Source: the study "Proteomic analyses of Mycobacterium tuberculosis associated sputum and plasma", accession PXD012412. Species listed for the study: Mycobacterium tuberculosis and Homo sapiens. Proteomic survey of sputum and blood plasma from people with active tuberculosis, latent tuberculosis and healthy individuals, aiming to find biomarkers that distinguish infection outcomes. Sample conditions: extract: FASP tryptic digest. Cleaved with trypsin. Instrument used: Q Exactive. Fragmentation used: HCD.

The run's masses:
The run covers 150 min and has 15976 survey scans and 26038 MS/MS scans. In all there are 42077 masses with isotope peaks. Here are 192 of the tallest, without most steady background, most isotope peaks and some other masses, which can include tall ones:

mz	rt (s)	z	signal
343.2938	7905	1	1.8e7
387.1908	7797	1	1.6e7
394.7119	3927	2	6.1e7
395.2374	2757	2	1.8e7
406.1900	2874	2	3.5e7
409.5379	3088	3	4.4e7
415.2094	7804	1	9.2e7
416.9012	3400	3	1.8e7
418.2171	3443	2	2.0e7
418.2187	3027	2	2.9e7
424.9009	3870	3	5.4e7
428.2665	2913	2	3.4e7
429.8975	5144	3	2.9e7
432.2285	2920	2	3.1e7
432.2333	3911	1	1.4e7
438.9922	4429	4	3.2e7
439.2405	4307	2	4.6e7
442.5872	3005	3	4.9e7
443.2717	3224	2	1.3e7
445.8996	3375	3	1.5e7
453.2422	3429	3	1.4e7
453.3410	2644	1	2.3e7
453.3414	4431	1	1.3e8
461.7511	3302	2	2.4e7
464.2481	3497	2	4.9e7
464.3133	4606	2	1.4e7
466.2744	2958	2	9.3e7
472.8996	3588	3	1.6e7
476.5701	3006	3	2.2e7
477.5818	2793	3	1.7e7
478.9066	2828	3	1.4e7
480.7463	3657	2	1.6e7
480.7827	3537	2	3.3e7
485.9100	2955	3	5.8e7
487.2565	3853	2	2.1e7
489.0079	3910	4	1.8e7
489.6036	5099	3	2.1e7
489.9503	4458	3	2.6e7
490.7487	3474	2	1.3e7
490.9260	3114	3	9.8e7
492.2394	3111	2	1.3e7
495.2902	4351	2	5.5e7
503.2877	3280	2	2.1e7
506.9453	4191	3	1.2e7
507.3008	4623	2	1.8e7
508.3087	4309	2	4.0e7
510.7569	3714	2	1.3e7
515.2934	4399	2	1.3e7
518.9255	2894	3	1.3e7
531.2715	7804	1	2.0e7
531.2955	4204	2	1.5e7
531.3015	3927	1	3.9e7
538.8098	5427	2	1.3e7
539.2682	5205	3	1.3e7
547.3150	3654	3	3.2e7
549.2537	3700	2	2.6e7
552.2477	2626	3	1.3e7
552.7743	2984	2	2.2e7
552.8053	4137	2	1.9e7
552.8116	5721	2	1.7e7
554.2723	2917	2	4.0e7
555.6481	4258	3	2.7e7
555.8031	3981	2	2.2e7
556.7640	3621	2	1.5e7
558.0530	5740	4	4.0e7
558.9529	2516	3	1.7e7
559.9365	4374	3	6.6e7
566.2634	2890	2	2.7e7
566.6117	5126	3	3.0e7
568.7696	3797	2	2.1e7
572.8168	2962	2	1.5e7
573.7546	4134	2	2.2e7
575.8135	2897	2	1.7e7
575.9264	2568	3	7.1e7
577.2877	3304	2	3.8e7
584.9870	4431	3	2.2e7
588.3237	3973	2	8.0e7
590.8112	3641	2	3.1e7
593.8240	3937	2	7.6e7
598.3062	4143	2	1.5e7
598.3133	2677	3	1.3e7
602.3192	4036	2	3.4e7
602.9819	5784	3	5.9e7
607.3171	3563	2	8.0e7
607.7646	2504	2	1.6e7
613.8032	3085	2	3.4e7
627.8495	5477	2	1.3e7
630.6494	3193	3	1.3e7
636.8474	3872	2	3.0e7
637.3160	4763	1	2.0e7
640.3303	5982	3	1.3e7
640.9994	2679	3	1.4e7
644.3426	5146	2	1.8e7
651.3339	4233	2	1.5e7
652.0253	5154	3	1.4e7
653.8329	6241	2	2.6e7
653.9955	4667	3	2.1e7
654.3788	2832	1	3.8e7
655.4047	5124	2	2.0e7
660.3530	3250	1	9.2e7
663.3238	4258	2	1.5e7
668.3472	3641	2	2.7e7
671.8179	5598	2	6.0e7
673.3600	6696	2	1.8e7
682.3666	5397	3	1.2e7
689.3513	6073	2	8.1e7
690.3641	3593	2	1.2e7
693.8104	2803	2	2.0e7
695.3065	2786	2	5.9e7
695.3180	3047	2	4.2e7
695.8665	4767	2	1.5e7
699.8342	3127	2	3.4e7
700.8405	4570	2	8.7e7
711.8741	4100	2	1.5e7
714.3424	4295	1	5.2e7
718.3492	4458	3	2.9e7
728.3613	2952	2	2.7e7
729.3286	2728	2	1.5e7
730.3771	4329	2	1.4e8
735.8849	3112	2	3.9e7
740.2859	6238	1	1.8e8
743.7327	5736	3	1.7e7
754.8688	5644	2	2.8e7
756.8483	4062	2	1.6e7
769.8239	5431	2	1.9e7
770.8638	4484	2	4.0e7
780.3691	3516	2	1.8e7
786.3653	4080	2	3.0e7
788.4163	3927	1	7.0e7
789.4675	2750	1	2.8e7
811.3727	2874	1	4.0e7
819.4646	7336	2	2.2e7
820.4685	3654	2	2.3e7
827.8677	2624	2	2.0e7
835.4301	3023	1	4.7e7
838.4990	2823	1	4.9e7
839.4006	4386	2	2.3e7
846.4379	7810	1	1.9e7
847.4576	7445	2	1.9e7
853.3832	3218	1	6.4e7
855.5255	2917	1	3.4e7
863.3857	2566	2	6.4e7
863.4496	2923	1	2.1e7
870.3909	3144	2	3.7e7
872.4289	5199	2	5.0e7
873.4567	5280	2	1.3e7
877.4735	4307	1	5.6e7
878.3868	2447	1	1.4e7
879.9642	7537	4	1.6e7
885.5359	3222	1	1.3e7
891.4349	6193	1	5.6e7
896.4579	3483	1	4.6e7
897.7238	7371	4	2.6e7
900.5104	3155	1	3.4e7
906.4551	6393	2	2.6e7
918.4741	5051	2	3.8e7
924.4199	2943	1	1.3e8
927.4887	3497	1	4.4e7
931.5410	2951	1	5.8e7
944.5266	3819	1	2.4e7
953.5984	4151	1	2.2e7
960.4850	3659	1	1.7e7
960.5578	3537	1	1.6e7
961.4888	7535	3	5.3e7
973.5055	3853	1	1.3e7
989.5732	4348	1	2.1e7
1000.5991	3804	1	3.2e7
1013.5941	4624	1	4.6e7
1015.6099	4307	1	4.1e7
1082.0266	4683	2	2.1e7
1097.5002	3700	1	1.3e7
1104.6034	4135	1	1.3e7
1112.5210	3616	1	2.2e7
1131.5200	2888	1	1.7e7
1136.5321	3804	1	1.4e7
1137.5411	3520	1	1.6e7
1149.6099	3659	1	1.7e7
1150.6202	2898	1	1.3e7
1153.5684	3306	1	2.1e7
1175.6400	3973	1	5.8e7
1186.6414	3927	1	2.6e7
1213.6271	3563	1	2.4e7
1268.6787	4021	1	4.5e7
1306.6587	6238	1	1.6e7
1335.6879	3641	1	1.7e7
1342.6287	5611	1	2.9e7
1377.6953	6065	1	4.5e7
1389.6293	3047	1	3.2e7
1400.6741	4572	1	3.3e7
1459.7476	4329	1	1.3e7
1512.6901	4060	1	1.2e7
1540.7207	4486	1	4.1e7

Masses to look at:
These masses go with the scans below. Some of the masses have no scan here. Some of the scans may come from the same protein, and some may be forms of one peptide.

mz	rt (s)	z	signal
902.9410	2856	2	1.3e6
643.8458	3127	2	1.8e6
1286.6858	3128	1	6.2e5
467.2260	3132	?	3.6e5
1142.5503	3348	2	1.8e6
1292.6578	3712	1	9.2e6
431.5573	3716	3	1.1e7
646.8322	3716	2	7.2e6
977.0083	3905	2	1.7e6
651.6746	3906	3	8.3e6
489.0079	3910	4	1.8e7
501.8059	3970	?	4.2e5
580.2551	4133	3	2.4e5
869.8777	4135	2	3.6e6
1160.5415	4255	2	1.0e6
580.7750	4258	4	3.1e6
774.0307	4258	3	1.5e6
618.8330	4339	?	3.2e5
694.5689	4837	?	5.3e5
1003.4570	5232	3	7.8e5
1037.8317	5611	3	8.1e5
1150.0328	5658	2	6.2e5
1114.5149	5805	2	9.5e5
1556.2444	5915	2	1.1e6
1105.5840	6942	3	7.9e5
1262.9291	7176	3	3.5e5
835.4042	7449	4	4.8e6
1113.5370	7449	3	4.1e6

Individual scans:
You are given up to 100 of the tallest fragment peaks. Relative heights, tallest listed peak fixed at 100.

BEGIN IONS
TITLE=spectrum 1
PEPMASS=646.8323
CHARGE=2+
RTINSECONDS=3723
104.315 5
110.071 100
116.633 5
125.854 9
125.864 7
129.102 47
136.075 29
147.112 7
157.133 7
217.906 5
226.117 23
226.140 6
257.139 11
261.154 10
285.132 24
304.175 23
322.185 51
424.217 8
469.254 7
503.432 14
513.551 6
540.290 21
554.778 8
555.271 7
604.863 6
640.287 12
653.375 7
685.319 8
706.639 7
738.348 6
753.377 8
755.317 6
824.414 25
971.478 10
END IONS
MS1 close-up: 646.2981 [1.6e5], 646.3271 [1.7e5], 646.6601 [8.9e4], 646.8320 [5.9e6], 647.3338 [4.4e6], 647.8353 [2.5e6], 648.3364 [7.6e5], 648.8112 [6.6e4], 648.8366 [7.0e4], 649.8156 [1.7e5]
Assignments: 147.112 -> y1; 261.154 -> y2; 424.217 -> y3; 640.287 -> y5; 753.377 -> y6; 824.414 -> y7; 971.478 -> y8; 554.778 -> y9(2+); 322.185 -> b3; 469.254 -> b4; 540.290 -> b5; 653.375 -> b6; 129.102 -> y1-H2O; 304.175 -> b3-H2O; 157.133 -> a2; 257.139 -> internal HF-CO; 285.132 -> internal HF; 110.071 -> imm. H; 136.075 -> imm. Y
Best hit: ALHFAISEYNK (confidence 99%)
From: Cystatin-S (CST4, P01036) (or a close relative)

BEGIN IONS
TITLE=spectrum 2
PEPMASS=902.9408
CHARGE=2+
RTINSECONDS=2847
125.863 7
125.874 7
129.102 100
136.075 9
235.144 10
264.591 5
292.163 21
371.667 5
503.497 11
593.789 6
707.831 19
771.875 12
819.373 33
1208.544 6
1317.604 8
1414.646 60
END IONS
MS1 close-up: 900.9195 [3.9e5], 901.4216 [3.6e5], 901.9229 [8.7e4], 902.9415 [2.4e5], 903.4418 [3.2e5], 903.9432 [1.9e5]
Assignments: 819.373 -> y7; 1317.604 -> y12; 1414.646 -> y13; 707.831 -> y13(2+); 771.875 -> y14(2+); 235.144 -> a2; 292.163 -> internal YK; 136.075 -> imm. Y
Best hit: VYKPCGPIQPATC[Propionamide]NSR (confidence 35%)
From: Mucin-5B (MUC5B, Q9HC84), if the peptide is right

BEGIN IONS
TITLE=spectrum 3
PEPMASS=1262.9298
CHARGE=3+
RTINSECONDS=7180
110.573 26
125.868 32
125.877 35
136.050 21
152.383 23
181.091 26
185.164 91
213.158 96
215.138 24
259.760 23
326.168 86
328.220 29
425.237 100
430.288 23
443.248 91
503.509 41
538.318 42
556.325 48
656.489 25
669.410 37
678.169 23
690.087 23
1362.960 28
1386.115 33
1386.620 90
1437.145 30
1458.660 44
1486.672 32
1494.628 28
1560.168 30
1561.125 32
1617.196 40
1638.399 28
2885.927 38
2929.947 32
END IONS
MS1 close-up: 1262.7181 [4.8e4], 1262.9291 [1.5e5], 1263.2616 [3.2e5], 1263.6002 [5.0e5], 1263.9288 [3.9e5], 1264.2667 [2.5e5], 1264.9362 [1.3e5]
Assignments: 1458.660 -> y13; 1386.115 -> y25(2+); 213.158 -> b2; 443.248 -> b4; 556.325 -> b5; 669.410 -> b6; 425.237 -> b4-H2O; 538.318 -> b5-H2O; 185.164 -> a2; 328.220 -> internal TLL; 1386.620 -> y25(2+)+i
Best hit: VIETLLMDTPSSYEAAMELFSPDQDMREAGAQLK (confidence 60%)
From: Uteroglobin (SCGB1A1, P11684), if the peptide is right

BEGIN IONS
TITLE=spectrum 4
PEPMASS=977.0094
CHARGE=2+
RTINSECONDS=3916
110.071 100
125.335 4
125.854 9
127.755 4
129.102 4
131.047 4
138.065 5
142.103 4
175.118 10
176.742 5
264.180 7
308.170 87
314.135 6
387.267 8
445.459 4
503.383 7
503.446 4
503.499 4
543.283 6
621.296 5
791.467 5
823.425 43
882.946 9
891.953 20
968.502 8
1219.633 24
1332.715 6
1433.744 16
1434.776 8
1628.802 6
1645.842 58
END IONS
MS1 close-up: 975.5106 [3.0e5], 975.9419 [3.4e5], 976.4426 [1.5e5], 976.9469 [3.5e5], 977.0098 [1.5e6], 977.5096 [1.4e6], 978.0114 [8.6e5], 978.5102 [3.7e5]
Assignments: 175.118 -> y1; 387.267 -> y3; 791.467 -> y6; 1219.633 -> y10; 1332.715 -> y11; 1645.842 -> y14; 823.425 -> y14(2+); 891.953 -> y15(2+); 308.170 -> b3; 621.296 -> b6; 1628.802 -> y14-NH3; 882.946 -> y15-H2O(2+); 968.502 -> precursor-NH3(2+); 110.071 -> imm. H
Best hit: LGHPDTLNQGEFKELVR (confidence 90%)
From: Protein S100-A9 (S100A9, P06702)

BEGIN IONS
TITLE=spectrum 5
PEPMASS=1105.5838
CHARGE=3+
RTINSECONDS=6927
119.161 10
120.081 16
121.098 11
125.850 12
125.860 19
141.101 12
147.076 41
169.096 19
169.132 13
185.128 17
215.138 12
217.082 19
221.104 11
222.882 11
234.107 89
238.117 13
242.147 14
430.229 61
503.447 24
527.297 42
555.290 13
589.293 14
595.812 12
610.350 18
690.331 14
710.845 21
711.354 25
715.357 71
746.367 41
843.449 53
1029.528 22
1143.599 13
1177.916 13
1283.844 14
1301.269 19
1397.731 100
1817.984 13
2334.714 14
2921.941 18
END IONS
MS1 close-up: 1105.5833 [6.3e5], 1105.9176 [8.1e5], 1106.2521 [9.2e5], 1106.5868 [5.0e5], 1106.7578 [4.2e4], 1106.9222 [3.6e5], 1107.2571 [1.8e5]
Assignments: none
Best hit: no reliable match

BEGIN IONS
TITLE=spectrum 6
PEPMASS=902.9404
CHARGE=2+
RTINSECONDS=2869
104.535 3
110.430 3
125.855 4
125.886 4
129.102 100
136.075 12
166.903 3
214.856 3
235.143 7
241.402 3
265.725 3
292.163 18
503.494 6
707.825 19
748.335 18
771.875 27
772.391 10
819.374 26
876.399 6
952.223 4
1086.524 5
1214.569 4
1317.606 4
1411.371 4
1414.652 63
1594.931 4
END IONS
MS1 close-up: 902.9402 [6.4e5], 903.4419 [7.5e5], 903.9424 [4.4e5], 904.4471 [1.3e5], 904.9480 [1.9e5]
Assignments: 748.335 -> y7; 876.399 -> y8; 1086.524 -> y10; 1317.606 -> y12; 1414.652 -> y13; 707.825 -> y13(2+); 771.875 -> y14(2+); 235.143 -> a2; 292.163 -> internal YK; 136.075 -> imm. Y
Best hit: VYKPC[Propionamide]GPIQPATCNSR (confidence 35%)
From: Mucin-5B (MUC5B, Q9HC84), if the peptide is right

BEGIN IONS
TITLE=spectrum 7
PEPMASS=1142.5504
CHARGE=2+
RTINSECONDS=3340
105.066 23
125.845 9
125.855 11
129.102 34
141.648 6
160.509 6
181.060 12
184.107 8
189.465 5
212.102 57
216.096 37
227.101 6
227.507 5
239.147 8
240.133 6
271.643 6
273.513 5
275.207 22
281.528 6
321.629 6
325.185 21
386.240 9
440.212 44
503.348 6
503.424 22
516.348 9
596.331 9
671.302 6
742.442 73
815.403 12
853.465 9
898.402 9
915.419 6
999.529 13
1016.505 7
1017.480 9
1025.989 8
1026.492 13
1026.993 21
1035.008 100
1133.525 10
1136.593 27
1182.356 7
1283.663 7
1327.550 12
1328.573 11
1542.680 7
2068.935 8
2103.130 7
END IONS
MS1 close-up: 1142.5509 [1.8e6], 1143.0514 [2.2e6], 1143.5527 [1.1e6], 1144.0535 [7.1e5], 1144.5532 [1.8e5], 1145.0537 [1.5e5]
Assignments: 275.207 -> y2; 516.348 -> y4; 742.442 -> y6; 999.529 -> y8; 1136.593 -> y9; 1283.663 -> y10; 815.403 -> y13(2+); 1035.008 -> y17(2+); 216.096 -> b2; 1542.680 -> b13; 129.102 -> y1-H2O; 386.240 -> y3-NH3; 853.465 -> y7-NH3; 1025.989 -> y17-H2O(2+); 1026.492 -> y17-NH3(2+); 1133.525 -> precursor-H2O(2+); 184.107 -> internal PN-CO; 212.102 -> internal PN; 227.101 -> internal PE; 325.185 -> internal PNL; 440.212 -> internal PNLD; 1026.993 -> y17-NH3(2+)+i
Best hit: SQPNLDTC[Propionamide]AFHEQPELQKK (confidence 40%)
From: Cystatin-S (CST4, P01036) (or a close relative), if the peptide is right

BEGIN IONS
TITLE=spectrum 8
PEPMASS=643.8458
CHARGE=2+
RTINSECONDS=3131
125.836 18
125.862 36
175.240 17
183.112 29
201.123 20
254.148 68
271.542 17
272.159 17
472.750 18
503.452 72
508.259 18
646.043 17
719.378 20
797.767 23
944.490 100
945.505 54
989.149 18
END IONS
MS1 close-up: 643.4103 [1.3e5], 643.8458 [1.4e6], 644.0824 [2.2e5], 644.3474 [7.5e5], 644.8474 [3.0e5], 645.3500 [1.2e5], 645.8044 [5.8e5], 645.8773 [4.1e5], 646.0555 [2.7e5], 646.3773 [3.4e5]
Assignments: 719.378 -> y7; 944.490 -> y9; 472.750 -> y9(2+); 201.123 -> b2; 272.159 -> b3; 183.112 -> b2-H2O; 254.148 -> b3-H2O
Best hit: VTAAPQSVCALRA (confidence 90%)
From: Alpha-2-macroglobulin (A2M, P01023)

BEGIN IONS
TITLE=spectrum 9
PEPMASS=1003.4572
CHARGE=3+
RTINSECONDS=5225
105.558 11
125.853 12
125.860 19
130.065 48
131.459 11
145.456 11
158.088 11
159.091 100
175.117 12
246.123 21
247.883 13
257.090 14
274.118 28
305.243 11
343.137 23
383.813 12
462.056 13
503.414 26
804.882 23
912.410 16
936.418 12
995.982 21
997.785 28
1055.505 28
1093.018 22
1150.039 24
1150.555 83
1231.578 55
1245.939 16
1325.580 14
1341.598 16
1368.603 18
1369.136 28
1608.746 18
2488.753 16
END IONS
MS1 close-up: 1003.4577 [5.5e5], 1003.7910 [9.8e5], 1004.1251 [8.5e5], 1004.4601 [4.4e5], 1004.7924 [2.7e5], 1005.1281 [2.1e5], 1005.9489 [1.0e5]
Assignments: 175.117 -> y1; 1055.505 -> y8; 1341.598 -> y12; 1608.746 -> y15; 804.882 -> y15(2+); 995.982 -> y18(2+); 1093.018 -> y20(2+); 1150.039 -> y21(2+); 1231.578 -> y22(2+); 274.118 -> b2; 343.137 -> b3-H2O; 246.123 -> a2; 997.785 -> precursor-NH3(3+); 159.091 -> imm. W
Best hit: WSSWYNGHRPEPGLGGGDFETFENLR (confidence 90%)
From: Mucin-5B (MUC5B, Q9HC84)

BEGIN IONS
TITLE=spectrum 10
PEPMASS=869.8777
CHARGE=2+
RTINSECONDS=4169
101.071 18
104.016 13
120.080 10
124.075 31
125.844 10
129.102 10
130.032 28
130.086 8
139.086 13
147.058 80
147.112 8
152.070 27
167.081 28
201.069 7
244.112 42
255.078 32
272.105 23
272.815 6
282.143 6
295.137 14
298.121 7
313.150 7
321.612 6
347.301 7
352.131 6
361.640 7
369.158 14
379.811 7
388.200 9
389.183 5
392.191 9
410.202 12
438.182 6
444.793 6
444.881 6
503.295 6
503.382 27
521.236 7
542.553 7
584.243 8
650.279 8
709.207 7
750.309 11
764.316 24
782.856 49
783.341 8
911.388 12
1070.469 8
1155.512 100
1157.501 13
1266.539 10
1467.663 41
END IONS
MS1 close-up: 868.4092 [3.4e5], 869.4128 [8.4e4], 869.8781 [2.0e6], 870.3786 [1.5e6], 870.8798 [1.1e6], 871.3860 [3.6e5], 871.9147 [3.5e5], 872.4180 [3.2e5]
Assignments: 147.112 -> y1; 521.236 -> y4; 650.279 -> y5; 764.316 -> y6; 911.388 -> y7; 1155.512 -> y9; 1467.663 -> y12; 782.856 -> y13(2+); 272.105 -> b2; 369.158 -> b3; 584.243 -> b5; 129.102 -> y1-H2O; 130.086 -> y1-NH3; 388.200 -> y3-H2O; 389.183 -> y3-NH3; 1266.539 -> y10-NH3; 438.182 -> b4-H2O; 147.058 -> a1; 244.112 -> a2; 282.143 -> internal PPS; 295.137 -> internal PSQ-H2O; 313.150 -> internal PSQ; 410.202 -> internal PPSQ; 750.309 -> internal PFFNED; 101.071 -> imm. Q; 120.080 -> imm. F
Best hit: C[Propionamide]PPSQPFFNEDQMK (confidence 90%)
From: Mucin-5B (MUC5B, Q9HC84)

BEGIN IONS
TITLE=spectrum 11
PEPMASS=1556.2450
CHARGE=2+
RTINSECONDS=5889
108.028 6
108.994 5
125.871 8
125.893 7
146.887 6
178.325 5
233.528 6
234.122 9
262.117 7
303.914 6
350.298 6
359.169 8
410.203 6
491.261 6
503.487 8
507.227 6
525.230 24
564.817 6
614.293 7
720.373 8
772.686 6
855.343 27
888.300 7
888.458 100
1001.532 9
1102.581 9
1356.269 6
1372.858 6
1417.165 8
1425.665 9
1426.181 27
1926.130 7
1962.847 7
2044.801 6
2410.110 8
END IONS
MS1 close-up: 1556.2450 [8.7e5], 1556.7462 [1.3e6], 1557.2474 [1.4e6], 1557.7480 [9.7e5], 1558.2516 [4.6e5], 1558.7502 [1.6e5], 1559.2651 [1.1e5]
Assignments: 491.261 -> y5; 720.373 -> y7; 888.458 -> y9; 1001.532 -> y10; 1102.581 -> y11; 1425.665 -> y28(2+); 262.117 -> b2; 359.169 -> b3; 1417.165 -> y28-NH3(2+); 234.122 -> a2; 410.203 -> internal PPSQ; 525.230 -> internal PPSQD; 614.293 -> internal PATQCL
Best hit: NFPPSQDASGDLYTTSSQLTLPATQCLAGK (confidence 60%)
From: Immunoglobulin heavy constant alpha 1 (IGHA1, P01876), if the peptide is right

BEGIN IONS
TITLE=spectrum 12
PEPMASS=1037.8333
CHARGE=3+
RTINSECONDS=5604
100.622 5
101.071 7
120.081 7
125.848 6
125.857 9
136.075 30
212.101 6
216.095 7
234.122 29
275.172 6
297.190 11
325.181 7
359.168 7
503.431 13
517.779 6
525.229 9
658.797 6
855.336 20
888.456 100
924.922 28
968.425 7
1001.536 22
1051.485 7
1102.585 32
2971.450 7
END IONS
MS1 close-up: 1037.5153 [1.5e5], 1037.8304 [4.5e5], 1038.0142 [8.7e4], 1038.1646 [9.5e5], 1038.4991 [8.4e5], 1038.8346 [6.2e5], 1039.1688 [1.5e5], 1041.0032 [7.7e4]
Assignments: 275.172 -> y3; 888.456 -> y9; 1001.536 -> y10; 1102.585 -> y11; 359.168 -> b3; 234.122 -> a2; 216.095 -> internal SQ; 525.229 -> internal PPSQD; 101.071 -> imm. Q; 120.081 -> imm. F; 136.075 -> imm. Y
Best hit: NFPPSQDASGDLYTTSSQLTLPATQCLAGK (confidence 60%)
From: Immunoglobulin heavy constant alpha 1 (IGHA1, P01876), if the peptide is right

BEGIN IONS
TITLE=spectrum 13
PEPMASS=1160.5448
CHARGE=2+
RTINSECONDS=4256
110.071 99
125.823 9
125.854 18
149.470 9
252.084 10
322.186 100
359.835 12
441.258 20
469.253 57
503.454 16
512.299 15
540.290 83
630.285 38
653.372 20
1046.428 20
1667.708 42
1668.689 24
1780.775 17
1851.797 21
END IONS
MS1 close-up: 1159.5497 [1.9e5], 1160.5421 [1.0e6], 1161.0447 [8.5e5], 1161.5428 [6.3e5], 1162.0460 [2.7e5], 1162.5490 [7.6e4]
Relative to scan 1, this peptide measures about 1027.42 Da heavier. Recurring here: scan 1's b3, b4, b5 and b6. Moved by the same mass: that scan's y5 to 1667.708 (y13 here).
Assignments: 630.285 -> y4; 1046.428 -> y8; 1667.708 -> y13; 322.186 -> b3; 469.253 -> b4; 540.290 -> b5; 653.372 -> b6; 441.258 -> a4; 512.299 -> a5; 110.071 -> imm. H
Best hit: ALHFAISEYNKATEDEYYR (confidence 90%)
From: Cystatin-S (CST4, P01036)

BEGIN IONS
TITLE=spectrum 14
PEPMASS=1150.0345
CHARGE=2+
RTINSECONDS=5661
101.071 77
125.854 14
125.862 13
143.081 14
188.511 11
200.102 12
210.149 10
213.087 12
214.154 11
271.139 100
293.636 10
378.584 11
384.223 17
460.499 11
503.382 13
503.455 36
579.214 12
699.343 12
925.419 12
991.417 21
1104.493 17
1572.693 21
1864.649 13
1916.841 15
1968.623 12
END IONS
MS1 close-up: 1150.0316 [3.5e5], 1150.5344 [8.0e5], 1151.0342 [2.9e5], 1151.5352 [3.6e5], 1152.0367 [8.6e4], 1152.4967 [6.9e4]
Assignments: 579.214 -> y4; 991.417 -> y8; 1104.493 -> y9; 143.081 -> b2; 271.139 -> b3; 384.223 -> b4; 101.071 -> imm. Q
Best hit: AAQLPDMPLEELGQQVDC[Propionamide]DR (confidence 35%)
From: Mucin-5B (MUC5B, Q9HC84), if the peptide is right

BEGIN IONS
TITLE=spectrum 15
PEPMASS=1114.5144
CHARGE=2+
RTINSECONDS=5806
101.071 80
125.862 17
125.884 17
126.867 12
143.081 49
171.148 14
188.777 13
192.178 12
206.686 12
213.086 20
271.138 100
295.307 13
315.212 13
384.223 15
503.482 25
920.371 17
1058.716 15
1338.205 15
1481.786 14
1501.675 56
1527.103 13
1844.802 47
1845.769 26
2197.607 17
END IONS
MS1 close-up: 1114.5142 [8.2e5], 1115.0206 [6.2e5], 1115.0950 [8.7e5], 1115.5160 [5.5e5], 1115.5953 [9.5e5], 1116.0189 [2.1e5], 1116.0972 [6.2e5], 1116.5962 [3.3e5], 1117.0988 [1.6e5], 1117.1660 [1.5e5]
Assignments: 920.371 -> y8; 1501.675 -> y13; 1844.802 -> y16; 143.081 -> b2; 271.138 -> b3; 384.223 -> b4; 213.086 -> internal PD; 101.071 -> imm. Q
Best hit: AAQLPDMPLEELGQQVDCDR (confidence 90%)
From: Mucin-5B (MUC5B, Q9HC84)

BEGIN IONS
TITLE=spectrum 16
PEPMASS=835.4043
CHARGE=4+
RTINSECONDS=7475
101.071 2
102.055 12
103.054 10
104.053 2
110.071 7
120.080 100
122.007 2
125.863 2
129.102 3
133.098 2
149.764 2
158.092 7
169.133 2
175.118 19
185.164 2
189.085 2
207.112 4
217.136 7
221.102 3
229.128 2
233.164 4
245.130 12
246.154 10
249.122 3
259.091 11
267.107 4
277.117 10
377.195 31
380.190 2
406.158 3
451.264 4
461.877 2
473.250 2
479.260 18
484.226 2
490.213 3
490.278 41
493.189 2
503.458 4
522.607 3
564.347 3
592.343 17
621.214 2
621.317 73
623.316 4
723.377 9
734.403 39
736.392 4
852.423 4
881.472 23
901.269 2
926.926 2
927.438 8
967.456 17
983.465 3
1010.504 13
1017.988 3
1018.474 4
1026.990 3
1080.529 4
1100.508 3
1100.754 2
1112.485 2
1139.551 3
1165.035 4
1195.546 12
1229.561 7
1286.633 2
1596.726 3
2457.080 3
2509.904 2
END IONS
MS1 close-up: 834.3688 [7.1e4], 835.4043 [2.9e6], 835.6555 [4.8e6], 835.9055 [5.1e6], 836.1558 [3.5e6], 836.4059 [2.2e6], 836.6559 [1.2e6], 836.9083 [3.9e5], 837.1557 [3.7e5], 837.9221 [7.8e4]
Assignments: 175.118 -> y1; 246.154 -> y2; 377.195 -> y3; 490.278 -> y4; 621.317 -> y5; 734.403 -> y6; 881.472 -> y7; 1010.504 -> y8; 1139.551 -> y9; 1286.633 -> y10; 479.260 -> b4; 592.343 -> b5; 723.377 -> b6; 852.423 -> b7; 967.456 -> b8; 484.226 -> b8(2+); 1080.529 -> b9; 1195.546 -> b10; 1596.726 -> b14; 926.926 -> b16(2+); 983.465 -> b17(2+); 1026.990 -> b18(2+); 1100.508 -> b19(2+); 1165.035 -> b20(2+); 1229.561 -> b21(2+); 158.092 -> y1-NH3; 229.128 -> y2-NH3; 473.250 -> y4-NH3; 1017.988 -> b18-H2O(2+); 1018.474 -> b18-NH3(2+); 185.164 -> a2; 451.264 -> a4; 564.347 -> a5; 217.136 -> internal IM-CO; 245.130 -> internal IM; 249.122 -> internal FE-CO; 259.091 -> internal EE; 267.107 -> internal EH; 277.117 -> internal FE; 380.190 -> internal IEH; 406.158 -> internal FEE; 493.189 -> internal SFEE; 101.071 -> imm. Q; 102.055 -> imm. E; 104.053 -> imm. M; 110.071 -> imm. H; 120.080 -> imm. F
Best hit: VIEHIMEDLDTNADKQLSFEEFIMLMAR (confidence 99%)
From: Protein S100-A9 (S100A9, P06702)

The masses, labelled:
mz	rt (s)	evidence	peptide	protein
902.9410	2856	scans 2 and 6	VYKPCGPIQPATC[Propionamide]NSR (only a guess)	MUC5B, if the peptide is right
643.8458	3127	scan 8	VTAAPQSVCALRA	A2M
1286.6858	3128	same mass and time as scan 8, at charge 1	VTAAPQSVCALRA	A2M
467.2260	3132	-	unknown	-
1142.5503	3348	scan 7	SQPNLDTC[Propionamide]AFHEQPELQKK (only a guess)	CST4 (or a close relative), if the peptide is right
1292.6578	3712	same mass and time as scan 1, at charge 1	ALHFAISEYNK	CST4 (or a close relative)
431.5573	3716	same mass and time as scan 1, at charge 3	ALHFAISEYNK	CST4 (or a close relative)
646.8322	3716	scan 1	ALHFAISEYNK	CST4 (or a close relative)
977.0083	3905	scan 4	LGHPDTLNQGEFKELVR	S100A9
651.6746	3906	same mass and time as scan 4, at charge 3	LGHPDTLNQGEFKELVR	S100A9
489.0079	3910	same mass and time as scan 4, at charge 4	LGHPDTLNQGEFKELVR	S100A9
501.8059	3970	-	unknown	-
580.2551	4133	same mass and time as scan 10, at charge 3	C[Propionamide]PPSQPFFNEDQMK	MUC5B
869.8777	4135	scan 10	C[Propionamide]PPSQPFFNEDQMK	MUC5B
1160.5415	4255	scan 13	ALHFAISEYNKATEDEYYR	CST4
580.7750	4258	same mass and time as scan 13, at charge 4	ALHFAISEYNKATEDEYYR	CST4
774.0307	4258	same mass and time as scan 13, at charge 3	ALHFAISEYNKATEDEYYR	CST4
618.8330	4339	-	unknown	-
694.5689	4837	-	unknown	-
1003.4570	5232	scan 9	WSSWYNGHRPEPGLGGGDFETFENLR	MUC5B
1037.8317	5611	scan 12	NFPPSQDASGDLYTTSSQLTLPATQCLAGK (uncertain)	IGHA1, if the peptide is right
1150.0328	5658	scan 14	AAQLPDMPLEELGQQVDC[Propionamide]DR (only a guess)	MUC5B, if the peptide is right
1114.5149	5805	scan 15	AAQLPDMPLEELGQQVDCDR	MUC5B
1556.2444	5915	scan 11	NFPPSQDASGDLYTTSSQLTLPATQCLAGK (uncertain)	IGHA1, if the peptide is right
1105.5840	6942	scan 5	unknown	-
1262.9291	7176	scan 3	VIETLLMDTPSSYEAAMELFSPDQDMREAGAQLK (uncertain)	SCGB1A1, if the peptide is right
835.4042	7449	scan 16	VIEHIMEDLDTNADKQLSFEEFIMLMAR	S100A9
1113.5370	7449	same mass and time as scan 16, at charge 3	VIEHIMEDLDTNADKQLSFEEFIMLMAR	S100A9

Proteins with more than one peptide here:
- Scans 1 and 13: 2 peptides of Cystatin-S (CST4, P01036). These scans cover residues 47-65 of its 141 residues. 1 of the peptides could also come from a close relative. Scan 7 may belong here too.
- Scans 4 and 16: 2 peptides of Protein S100-A9 (S100A9, P06702). These scans cover residues 26-42 and 58-85 of its 114 residues.
- Scans 9, 10 and 15: 3 peptides of Mucin-5B (MUC5B, Q9HC84). These scans cover residues 1200-1213, 1340-1365 and 1382-1401 of its 5762 residues. Scans 2, 6 and 14 may belong here too.